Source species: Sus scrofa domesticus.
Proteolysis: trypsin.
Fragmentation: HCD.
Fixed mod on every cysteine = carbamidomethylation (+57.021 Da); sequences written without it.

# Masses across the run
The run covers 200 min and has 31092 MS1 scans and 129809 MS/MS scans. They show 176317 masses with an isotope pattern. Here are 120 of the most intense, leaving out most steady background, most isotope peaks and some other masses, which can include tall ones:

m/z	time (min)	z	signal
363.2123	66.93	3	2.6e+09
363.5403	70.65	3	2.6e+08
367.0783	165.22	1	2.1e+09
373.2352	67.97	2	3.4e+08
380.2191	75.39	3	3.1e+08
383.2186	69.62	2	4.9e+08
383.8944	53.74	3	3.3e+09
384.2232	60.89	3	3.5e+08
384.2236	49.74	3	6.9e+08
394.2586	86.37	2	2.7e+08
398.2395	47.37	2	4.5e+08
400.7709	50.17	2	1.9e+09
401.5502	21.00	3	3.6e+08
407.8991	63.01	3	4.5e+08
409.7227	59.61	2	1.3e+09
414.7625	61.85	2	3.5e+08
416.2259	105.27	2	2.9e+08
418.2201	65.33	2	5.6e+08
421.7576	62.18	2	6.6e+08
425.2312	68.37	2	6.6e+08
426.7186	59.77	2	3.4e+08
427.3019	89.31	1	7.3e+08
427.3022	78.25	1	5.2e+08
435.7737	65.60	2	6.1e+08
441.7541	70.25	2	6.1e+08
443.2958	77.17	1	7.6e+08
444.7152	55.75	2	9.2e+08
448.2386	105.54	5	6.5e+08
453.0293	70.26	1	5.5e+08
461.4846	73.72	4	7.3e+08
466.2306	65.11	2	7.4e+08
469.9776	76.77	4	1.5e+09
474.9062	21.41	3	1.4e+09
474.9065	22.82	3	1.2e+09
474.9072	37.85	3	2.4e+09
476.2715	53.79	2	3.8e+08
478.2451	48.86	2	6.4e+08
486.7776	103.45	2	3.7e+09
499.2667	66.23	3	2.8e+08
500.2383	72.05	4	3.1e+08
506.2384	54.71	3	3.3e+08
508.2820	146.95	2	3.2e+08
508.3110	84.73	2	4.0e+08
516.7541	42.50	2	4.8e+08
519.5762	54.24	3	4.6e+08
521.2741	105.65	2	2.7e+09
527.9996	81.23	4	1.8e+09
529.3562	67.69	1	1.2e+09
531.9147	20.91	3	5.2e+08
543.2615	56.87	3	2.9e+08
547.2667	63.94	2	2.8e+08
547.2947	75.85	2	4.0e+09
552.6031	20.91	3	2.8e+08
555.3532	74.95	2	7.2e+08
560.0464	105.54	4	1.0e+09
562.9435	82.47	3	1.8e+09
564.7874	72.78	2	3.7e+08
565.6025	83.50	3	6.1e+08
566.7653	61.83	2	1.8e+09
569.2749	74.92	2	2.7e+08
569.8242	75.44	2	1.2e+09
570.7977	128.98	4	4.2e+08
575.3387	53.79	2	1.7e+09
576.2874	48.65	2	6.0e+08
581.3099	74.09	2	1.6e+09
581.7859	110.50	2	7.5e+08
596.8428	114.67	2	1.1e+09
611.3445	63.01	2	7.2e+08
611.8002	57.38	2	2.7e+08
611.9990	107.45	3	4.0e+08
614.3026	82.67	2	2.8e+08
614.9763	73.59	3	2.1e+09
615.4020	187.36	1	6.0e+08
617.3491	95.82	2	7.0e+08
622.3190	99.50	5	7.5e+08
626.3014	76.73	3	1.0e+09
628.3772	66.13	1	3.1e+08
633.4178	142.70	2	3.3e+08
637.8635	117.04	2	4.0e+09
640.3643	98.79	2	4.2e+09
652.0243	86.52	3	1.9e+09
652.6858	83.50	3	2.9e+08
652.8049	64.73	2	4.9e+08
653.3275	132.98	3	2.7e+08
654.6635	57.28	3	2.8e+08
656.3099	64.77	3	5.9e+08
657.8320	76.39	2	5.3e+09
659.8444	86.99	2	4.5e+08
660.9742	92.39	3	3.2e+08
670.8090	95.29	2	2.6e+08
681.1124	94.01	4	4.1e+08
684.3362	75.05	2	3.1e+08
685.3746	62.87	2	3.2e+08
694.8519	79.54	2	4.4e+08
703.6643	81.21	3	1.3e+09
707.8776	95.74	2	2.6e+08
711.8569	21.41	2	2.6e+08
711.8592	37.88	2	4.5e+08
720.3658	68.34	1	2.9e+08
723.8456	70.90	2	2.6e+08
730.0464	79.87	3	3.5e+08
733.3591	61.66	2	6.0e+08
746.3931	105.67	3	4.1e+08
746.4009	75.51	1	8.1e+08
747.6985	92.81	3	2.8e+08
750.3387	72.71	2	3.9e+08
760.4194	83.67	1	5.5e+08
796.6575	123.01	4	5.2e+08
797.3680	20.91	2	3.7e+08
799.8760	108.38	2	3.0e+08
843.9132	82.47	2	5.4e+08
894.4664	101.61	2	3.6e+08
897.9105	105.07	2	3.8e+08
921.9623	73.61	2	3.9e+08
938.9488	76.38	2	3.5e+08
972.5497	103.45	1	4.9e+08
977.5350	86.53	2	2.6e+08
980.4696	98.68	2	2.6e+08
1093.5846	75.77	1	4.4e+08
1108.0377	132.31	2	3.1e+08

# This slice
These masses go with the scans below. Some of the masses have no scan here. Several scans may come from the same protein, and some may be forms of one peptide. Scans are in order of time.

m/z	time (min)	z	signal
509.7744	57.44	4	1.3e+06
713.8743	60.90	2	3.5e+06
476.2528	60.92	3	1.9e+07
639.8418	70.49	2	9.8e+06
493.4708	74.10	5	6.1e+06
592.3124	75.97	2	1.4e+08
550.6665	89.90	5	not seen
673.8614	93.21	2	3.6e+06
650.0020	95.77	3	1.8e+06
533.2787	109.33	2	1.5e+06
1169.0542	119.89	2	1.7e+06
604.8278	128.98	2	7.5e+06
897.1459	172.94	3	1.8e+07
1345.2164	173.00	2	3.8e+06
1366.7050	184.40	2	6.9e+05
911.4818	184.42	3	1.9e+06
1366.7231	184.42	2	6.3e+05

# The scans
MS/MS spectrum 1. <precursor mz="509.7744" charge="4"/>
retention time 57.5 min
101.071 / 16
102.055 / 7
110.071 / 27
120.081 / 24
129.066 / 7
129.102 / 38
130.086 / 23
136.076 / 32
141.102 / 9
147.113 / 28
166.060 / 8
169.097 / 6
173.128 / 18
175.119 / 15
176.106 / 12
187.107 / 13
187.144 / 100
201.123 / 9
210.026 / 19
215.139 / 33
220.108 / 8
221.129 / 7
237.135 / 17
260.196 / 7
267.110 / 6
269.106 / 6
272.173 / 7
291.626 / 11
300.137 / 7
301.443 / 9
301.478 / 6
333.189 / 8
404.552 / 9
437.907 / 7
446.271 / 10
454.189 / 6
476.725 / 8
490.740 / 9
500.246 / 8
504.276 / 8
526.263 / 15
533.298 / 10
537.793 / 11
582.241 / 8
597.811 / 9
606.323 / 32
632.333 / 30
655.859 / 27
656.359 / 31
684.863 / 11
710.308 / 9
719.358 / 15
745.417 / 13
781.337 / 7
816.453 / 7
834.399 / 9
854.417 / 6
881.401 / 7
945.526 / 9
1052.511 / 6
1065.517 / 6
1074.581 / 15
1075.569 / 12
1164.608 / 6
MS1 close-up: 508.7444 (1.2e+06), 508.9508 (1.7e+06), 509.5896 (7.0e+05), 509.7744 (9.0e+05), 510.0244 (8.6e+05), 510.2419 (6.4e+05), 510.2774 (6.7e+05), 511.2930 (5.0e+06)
Call: ELPAKEPGRPLESQELSR (fairly confident, 90%)
Protein: Ataxin 2 like (A0A8D1D2D9)
Peaks accounted for:
a2 215.139
y5 632.333
immonium Q 101.071
y6 719.358
y1 175.119
b10 1075.569
y12++ 684.863
y4 504.276
a1 102.055

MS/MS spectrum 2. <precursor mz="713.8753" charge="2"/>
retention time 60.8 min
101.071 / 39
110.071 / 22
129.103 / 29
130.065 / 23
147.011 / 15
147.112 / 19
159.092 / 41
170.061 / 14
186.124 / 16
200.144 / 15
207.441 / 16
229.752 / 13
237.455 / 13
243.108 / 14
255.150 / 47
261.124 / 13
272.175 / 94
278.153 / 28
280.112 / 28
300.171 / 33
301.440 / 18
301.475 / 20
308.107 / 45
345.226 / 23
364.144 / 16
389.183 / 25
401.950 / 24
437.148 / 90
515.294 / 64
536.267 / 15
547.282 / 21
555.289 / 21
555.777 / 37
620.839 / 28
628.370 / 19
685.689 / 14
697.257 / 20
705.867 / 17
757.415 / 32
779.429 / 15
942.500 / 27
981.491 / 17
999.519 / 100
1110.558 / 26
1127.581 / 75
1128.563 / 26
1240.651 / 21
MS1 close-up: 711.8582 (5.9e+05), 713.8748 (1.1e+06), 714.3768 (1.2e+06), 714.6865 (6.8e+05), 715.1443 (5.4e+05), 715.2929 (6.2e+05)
Call: WLQGGQELPRDK (confident, 99%)
Protein: IgM (A0A480QMR6)
Peaks accounted for:
y9 999.519
a2 272.175
y10 1127.581
y4 515.294
immonium W 159.092
immonium Q 101.071
y10-NH3++ 555.777
b2 300.171
y6 757.415
y1-H2O 129.103
y11++ 620.839
y8 942.500
y10-NH3 1110.558
y11 1240.651
y10-H2O++ 555.289
y1 147.112
y5 628.370
internal QGG 243.108

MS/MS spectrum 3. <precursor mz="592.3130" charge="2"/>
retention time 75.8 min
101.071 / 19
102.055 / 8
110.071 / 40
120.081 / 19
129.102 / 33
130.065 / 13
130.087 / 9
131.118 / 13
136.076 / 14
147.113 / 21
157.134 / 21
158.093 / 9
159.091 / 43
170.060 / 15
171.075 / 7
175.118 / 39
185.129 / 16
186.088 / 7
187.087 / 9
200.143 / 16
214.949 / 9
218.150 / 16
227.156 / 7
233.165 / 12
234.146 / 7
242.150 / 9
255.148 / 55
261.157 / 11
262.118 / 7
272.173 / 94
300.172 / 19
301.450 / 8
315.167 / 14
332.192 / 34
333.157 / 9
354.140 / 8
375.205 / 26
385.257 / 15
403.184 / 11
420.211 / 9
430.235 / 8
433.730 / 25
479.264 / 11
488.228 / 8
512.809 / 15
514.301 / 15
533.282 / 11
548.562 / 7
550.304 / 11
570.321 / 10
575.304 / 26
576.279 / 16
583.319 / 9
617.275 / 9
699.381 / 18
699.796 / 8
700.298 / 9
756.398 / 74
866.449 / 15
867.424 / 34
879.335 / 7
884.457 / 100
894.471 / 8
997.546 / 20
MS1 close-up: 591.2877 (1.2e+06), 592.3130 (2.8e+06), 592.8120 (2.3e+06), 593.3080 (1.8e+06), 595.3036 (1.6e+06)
Against scan 2, the neutral mass is about 243.12 Da lighter. The peaks in common include scan 2's b2. Moved by the same mass: that scan's y4 to 272.173 (y2 here), y6 to 514.301 (y4 here), y8 to 699.381 (y6 here), y9 to 756.398 (y7 here), y10 to 884.457 (y8 here).
Call: WLQGGQELPR (confident, 99%)
Protein: IgM (A0A480QMR6)
Peaks accounted for:
y8 884.457
y2 272.173
y7 756.398
y2-NH3 255.148
immonium W 159.091
y1 175.118
y8-NH3 867.424
y8-H2O++ 433.730
y9 997.546
immonium Q 101.071
b2 300.172
y6 699.381
y8-H2O 866.449
y4 514.301
y3 385.257
y1-NH3 158.093
prec-H2O++ 583.319
internal LQ 242.150
immonium E 102.055
internal QG 186.088

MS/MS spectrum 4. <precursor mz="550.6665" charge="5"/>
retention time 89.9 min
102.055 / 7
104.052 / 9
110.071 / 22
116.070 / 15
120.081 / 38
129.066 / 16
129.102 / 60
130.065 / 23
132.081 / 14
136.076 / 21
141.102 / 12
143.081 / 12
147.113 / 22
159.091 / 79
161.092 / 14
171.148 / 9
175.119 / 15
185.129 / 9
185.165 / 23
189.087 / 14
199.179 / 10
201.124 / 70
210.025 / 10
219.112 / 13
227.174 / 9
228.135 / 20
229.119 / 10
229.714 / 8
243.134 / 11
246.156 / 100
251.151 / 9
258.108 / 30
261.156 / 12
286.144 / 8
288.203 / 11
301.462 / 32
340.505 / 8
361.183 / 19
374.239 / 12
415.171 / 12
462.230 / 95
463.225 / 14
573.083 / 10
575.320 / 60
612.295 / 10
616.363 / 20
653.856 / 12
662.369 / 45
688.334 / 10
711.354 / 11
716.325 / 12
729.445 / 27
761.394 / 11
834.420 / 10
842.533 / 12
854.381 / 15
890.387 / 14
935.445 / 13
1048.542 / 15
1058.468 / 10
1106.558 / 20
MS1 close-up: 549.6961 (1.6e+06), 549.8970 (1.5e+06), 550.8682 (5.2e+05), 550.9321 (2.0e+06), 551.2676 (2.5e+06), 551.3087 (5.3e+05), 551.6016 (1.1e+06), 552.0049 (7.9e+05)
Call: no confident match

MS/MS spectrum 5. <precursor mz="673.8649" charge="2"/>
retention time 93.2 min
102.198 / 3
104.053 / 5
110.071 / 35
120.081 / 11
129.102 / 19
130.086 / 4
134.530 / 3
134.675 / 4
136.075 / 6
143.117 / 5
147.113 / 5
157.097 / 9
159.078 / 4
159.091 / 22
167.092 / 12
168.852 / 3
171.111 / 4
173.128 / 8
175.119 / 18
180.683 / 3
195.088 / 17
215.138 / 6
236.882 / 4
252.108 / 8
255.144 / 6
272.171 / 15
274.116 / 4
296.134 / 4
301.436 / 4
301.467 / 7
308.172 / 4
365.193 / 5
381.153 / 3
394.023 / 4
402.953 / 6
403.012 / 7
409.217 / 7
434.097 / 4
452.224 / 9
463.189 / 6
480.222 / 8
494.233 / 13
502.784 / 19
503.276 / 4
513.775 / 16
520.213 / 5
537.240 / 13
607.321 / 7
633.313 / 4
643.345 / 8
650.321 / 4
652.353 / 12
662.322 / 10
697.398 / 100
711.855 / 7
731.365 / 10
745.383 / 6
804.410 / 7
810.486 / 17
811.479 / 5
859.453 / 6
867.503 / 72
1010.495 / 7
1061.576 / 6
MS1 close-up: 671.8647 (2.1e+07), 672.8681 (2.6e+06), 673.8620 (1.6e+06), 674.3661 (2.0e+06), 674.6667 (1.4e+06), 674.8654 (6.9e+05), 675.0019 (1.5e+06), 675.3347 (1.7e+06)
Call: [+43.0058]-LEGHGLPTNLPR (fairly confident, 90%)
Protein: EH domain containing 2 (EHD2, A0A8D0QZ29)
Peaks accounted for:
y6 697.398
y8 867.503
immonium H 110.071
y9++ 502.784
a1 129.102
y1 175.119
y7 810.486
internal GH 195.088
y2 272.171
b5 537.240
internal GH-CO 167.092
b1 157.097
a4 452.224
internal GHG 252.108
b4 480.222
y2-NH3 255.144
y10 1061.576
internal GL-CO 143.117
internal GHGL 365.193
internal HGL 308.172
b6 650.321
internal GL 171.111
internal EGHG 381.153

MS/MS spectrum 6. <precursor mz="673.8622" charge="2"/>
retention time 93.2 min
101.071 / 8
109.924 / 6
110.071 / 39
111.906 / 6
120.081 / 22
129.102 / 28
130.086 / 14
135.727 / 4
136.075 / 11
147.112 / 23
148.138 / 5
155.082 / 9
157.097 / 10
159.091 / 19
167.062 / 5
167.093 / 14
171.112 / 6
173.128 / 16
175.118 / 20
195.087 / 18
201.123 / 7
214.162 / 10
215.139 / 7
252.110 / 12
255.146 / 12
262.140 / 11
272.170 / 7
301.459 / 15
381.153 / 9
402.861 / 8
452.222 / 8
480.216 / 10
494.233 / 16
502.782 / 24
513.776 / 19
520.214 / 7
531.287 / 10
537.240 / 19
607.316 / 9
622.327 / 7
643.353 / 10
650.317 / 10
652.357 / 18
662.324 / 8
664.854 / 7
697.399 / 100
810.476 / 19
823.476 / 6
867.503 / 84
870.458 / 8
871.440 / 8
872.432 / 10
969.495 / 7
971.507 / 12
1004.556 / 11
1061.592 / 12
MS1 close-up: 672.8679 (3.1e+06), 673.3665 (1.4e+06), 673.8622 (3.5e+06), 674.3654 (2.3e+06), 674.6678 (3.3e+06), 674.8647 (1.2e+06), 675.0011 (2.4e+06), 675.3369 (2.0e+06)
Same precursor as scan 5 and at about the same time. Shared peaks include that scan's b6, y1, y2, y6, y7, y8, y9++ and y10.
Call: [+43.0058]-LEGHGLPTNLPR (fairly confident, 90%)
Protein: EH domain containing 2 (EHD2, A0A8D0QZ29)
Peaks accounted for:
y6 697.399
y8 867.503
immonium H 110.071
a1 129.102
y9++ 502.782
y1 175.118
y7 810.476
b5 537.240
internal GH 195.087
internal GH-CO 167.093
y10 1061.592
y2-NH3 255.146
internal GHG 252.110
y9 1004.556
y10++ 531.287
b1 157.097
b6 650.317
b4 480.216
internal EGHG 381.153
a4 452.222
prec-H2O++ 664.854
a6 622.327
y2 272.170
internal GL 171.112

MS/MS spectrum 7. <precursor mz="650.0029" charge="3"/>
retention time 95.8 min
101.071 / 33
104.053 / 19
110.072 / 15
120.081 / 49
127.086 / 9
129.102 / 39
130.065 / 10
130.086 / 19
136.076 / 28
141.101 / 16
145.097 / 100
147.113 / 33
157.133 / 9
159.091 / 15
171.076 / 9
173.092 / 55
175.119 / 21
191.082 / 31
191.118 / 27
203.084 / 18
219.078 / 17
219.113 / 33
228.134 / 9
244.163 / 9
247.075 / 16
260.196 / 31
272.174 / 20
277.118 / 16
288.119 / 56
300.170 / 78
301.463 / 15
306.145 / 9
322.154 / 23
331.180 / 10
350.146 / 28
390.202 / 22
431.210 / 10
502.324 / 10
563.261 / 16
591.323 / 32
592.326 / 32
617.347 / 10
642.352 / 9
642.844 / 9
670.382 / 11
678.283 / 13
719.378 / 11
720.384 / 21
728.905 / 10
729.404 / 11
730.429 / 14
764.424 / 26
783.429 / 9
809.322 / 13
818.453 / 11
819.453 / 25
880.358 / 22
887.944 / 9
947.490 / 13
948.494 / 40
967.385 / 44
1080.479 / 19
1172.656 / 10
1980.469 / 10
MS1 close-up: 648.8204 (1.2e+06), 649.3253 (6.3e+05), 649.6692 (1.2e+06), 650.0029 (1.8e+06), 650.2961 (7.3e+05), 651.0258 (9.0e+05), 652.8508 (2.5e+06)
Call: TADMAGVQNEAKLDEILK at M+2 (confident, 99%)
Protein: Coronin (CORO1C, A0A8D1BY18)
Peaks accounted for:
a2 145.097
y5-H2O++ 300.170
b3 288.119
b2 173.092
y1-H2O 129.102
immonium Q 101.071
y1 147.113
y2 260.196
y14++ 764.424
y13-NH3++ 720.384
y1-NH3 130.086
immonium M 104.053
y6 730.429
y13++ iso1 729.404
y10 1172.656
y13++ 728.905
y4 502.324
y5 617.347
y11-NH3++ 642.352
internal AGV 228.134

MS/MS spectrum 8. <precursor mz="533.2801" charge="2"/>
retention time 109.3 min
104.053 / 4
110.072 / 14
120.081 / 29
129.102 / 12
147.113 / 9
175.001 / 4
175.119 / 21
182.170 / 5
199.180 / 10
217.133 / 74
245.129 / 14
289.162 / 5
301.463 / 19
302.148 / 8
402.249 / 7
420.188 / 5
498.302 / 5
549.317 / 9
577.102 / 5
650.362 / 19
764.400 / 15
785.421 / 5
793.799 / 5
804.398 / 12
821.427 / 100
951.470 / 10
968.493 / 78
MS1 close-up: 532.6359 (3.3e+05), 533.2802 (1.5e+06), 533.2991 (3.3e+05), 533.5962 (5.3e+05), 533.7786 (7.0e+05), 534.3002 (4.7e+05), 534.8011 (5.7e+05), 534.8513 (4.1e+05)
Call: PFGNTFLNR (confident, 99%)
Protein: EH domain containing 2 (EHD2, A0A8D0QZ29)
Peaks accounted for:
y7 821.427
y8 968.493
a2 217.133
immonium F 120.081
y1 175.119
y5 650.362
y6 764.400
b2 245.129
y7-NH3 804.398
y8-NH3 951.470
y4 549.317
b3 302.148
y3 402.249
internal FGNT 420.188
y2 289.162

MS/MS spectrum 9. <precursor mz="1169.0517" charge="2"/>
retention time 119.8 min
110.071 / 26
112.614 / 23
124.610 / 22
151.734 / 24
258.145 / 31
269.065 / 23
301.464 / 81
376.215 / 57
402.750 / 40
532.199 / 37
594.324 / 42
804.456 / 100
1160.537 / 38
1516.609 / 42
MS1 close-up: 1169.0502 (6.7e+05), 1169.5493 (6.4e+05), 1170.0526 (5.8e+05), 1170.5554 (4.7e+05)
Call: QGDTFSCMVGHEALPLAFTQK (tentative, 60%)
Protein: IgM (A0A480QMR6), if the peptide is right
Peaks accounted for:
y7 804.456
y3 376.215
y5 594.324
b14-NH3 1516.609
prec-NH3++ 1160.537
b5-NH3 532.199
y2-NH3 258.145
immonium H 110.071

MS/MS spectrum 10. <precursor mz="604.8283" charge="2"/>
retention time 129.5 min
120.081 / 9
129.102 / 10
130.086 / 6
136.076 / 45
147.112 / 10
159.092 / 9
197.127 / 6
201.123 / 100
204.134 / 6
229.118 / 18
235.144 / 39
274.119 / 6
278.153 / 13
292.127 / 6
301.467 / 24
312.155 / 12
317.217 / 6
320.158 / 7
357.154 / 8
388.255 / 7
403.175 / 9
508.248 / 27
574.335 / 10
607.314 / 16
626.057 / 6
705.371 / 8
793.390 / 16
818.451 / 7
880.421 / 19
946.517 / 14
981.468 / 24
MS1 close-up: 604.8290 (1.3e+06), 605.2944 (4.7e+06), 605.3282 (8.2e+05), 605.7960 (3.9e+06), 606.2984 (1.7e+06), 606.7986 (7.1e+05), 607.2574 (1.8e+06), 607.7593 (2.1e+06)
Call: VYGALMWALGK (confident, 99%)
Protein: EH domain containing 2 (EHD2, A0A8D0QZ29)
Peaks accounted for:
immonium Y 136.076
a2 235.144
y9 946.517
y1 147.112
y5 574.335
y1-H2O 129.102
immonium W 159.092
y6 705.371
y7 818.451
y4 388.255
b3 320.158
y1-NH3 130.086
internal YGA 292.127
y2 204.134
y3 317.217
Likely co-fragmented peptide: DLTSWVTEMK, 2+, precursor 605.30. Ions: b2 229.118, y2 278.153, y5 607.314, y6 793.390, y7 880.421, y8 981.468

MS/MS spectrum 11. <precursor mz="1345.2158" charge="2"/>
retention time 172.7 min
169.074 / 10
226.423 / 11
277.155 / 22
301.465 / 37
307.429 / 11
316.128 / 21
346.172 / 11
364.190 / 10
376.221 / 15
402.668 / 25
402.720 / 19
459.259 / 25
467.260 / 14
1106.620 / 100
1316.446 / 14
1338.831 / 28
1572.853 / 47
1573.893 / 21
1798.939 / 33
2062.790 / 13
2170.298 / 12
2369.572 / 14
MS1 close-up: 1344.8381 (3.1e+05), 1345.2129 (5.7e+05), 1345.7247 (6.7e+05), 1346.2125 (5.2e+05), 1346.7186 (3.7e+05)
Call: YLVWESLPEPGQAIPTYAVTSVLR (tentative, 60%)
Protein: IgM (A0A480QMR6), if the peptide is right
Peaks accounted for:
y10 1106.620
y15 1572.853
y17 1798.939
b2 277.155
internal WE 316.128
b3 376.221
internal PGQAI 467.260

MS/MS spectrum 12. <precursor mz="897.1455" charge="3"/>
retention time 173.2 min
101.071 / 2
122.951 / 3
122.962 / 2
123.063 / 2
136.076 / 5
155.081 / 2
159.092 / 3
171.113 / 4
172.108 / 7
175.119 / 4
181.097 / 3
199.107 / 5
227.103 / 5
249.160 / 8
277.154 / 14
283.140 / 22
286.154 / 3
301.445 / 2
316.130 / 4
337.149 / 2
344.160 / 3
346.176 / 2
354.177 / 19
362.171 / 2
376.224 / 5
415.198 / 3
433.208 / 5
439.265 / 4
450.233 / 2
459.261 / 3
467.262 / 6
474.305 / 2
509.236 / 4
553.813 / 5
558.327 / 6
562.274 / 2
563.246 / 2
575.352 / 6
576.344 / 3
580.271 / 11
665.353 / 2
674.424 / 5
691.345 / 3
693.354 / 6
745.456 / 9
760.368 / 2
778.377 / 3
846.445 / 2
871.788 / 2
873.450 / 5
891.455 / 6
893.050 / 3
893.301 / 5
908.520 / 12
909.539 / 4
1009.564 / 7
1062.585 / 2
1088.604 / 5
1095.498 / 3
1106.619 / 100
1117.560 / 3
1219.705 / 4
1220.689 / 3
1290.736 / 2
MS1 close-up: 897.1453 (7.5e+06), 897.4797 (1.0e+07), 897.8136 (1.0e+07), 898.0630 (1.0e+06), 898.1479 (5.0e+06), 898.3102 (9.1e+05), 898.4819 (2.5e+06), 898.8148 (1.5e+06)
Call: YLVWESLPEPGQAIPTYAVTSVLR (confident, 99%)
Protein: IgM (A0A480QMR6)
Peaks accounted for:
y10 1106.619
internal PGQ 283.140
internal PGQA 354.177
b2 277.154
y8 908.520
internal PEPGQA 580.271
y7 745.456
a2 249.160
y9 1009.564
internal PGQAI 467.262
y5 575.352
b7 891.455
y5-NH3 558.327
immonium Y 136.076
b3 376.224
internal PTYA 433.208
y10-H2O 1088.604
y6 674.424
internal PE 227.103
y10++ 553.813
b7-H2O 873.450
internal PT 199.107
internal PEPGQ 509.236
internal AV 171.113
y1 175.119
y11 1219.705
internal WE 316.130
b5 691.345
immonium W 159.092
internal VW 286.154
b6 778.377
internal PT-H2O 181.097
b9 1117.560
internal VWE 415.198
internal PTY-H2O 344.160
y12 1290.736
b6-H2O 760.368
y4 474.305
immonium Q 101.071
internal PTY 362.171
internal PG 155.081

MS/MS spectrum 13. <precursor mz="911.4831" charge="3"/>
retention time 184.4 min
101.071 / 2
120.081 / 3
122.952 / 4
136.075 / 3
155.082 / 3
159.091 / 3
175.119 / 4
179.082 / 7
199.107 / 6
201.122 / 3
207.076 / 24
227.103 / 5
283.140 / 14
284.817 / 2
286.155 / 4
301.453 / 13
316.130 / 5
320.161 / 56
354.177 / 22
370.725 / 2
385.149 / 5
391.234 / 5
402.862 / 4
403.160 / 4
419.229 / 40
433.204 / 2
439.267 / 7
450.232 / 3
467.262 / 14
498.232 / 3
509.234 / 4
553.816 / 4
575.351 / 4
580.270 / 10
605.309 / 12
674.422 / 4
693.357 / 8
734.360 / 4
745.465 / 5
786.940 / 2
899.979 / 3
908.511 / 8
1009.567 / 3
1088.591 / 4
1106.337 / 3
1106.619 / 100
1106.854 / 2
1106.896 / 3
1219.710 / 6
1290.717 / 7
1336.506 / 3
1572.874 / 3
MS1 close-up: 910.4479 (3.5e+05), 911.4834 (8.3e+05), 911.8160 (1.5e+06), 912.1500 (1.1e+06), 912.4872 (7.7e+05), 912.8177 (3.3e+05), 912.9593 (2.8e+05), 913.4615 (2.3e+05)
Against scan 12, the neutral mass is about 43.01 Da heavier. Recurring here: that scan's y1, y5, y6, y8, y9, y10, y10++ and y11. Moved by the same mass: scan 12's b2 to 320.161, b3 to 419.229.
Call: [+43.0058]-YLVWESLPEPGQAIPTYAVTSVLR (fairly confident, 90%)
Protein: IgM (A0A480QMR6)
Peaks accounted for:
y10 1106.619
b2 320.161
b3 419.229
b1 207.076
internal PGQA 354.177
internal PGQAI 467.262
internal PGQ 283.140
b4 605.309
internal PEPGQA 580.270
y8 908.511
a1 179.082
y11 1219.710
internal PT 199.107
internal PE 227.103
internal WE 316.130
internal WES-H2O 385.149
a3 391.234
y5 575.351
internal WES 403.160
y6 674.422
y10++ 553.816
internal VW 286.155
internal PEPGQ 509.234
y1 175.119
y15 1572.874
y17++ 899.979
immonium W 159.091
y9 1009.567
internal SL 201.122
immonium Y 136.075
internal PG 155.082
y15++ 786.940
immonium Q 101.071

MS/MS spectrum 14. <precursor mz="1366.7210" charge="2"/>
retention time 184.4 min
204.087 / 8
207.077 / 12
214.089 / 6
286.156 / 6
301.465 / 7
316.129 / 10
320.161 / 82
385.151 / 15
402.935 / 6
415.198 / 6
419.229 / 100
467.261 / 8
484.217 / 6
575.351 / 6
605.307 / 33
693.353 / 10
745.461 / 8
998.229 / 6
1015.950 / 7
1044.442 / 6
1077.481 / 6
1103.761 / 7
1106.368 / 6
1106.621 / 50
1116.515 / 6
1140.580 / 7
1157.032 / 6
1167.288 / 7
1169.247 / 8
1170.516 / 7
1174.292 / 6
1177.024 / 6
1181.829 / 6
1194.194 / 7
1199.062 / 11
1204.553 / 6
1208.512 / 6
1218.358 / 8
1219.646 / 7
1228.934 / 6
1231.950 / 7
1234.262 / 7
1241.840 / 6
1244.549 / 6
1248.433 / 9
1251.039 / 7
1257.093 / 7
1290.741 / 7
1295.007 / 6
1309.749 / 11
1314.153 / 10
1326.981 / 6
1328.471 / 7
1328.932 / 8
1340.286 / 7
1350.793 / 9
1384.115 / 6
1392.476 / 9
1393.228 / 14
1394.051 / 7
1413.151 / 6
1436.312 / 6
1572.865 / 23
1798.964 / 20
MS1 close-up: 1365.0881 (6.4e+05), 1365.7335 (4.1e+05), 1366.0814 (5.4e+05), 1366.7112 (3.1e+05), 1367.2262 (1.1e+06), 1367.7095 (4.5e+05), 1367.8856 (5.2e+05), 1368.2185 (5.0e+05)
Call: [+43.0058]-YLVWESLPEPGQAIPTYAVTSVLR (tentative, 40%)
Protein: IgM (A0A480QMR6), if the peptide is right
Peaks accounted for:
b3 419.229
b2 320.161
y10 1106.621
b4 605.307
y15 1572.865
y17 1798.964
b1 207.077
internal WE 316.129
y7 745.461
internal PGQAI 467.261
y12 1290.741
internal VWE 415.198
internal VW 286.156
y5 575.351

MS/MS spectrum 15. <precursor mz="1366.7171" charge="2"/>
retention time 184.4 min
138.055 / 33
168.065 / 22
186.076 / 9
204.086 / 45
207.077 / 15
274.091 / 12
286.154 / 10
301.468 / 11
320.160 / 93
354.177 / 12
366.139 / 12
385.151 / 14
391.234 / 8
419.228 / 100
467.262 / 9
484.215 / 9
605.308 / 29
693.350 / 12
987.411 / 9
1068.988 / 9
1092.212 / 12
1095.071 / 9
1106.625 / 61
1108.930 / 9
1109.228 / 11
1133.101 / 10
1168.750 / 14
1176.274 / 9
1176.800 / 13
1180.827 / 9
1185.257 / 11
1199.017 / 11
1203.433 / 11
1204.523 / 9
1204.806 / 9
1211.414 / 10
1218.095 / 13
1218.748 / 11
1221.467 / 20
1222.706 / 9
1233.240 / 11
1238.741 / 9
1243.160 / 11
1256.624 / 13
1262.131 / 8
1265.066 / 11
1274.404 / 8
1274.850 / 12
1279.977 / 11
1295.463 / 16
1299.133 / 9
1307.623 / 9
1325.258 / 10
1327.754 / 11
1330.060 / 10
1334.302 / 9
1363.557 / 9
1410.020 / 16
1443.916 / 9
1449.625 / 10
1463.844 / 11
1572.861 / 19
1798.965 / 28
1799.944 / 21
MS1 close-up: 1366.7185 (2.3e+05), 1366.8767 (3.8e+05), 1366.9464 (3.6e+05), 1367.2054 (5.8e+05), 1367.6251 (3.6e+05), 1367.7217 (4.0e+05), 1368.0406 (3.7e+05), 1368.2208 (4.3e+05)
Call: [+43.0058]-YLVWESLPEPGQAIPTYAVTSVLR (tentative, 40%)
Protein: IgM (A0A480QMR6), if the peptide is right
Peaks accounted for:
b3 419.228
b2 320.160
y10 1106.625
b4 605.308
y17 1798.965
y15 1572.861
b1 207.077
internal PGQA 354.177
internal PGQAI 467.262
a3 391.234

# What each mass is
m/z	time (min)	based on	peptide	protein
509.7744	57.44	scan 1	ELPAKEPGRPLESQELSR	Ataxin 2 like (A0A8D1D2D9)
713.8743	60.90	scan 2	WLQGGQELPRDK	IgM (A0A480QMR6)
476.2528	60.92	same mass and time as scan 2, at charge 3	WLQGGQELPRDK	IgM (A0A480QMR6)
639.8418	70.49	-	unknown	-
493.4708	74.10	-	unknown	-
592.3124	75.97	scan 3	WLQGGQELPR	IgM (A0A480QMR6)
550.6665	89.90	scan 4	unknown	-
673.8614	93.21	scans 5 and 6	[+43.0058]-LEGHGLPTNLPR	EHD2
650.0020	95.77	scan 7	TADMAGVQNEAKLDEILK at M+2	CORO1C
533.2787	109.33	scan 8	PFGNTFLNR	EHD2
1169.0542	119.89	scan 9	QGDTFSCMVGHEALPLAFTQK (uncertain)	IgM (A0A480QMR6), if the peptide is right
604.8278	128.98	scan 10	VYGALMWALGK	EHD2
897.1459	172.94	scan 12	YLVWESLPEPGQAIPTYAVTSVLR	IgM (A0A480QMR6)
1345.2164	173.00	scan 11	YLVWESLPEPGQAIPTYAVTSVLR (uncertain)	IgM (A0A480QMR6), if the peptide is right
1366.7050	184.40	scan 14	[+43.0058]-YLVWESLPEPGQAIPTYAVTSVLR (only a guess)	IgM (A0A480QMR6), if the peptide is right
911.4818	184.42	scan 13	[+43.0058]-YLVWESLPEPGQAIPTYAVTSVLR	IgM (A0A480QMR6)
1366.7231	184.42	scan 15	[+43.0058]-YLVWESLPEPGQAIPTYAVTSVLR (only a guess)	IgM (A0A480QMR6), if the peptide is right

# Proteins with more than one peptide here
- Scans 2, 3, 12 and 13: 3 peptides of IgM (A0A480QMR6). These scans cover residues 292-327 of its 381 residues. Scans 9, 11, 14 and 15 may belong here too.
- Scans 5, 6, 8 and 10: 3 peptides of EH domain containing 2 (EHD2, A0A8D0QZ29). These scans cover residues 127-135, 232-242 and 517-528 of its 543 residues.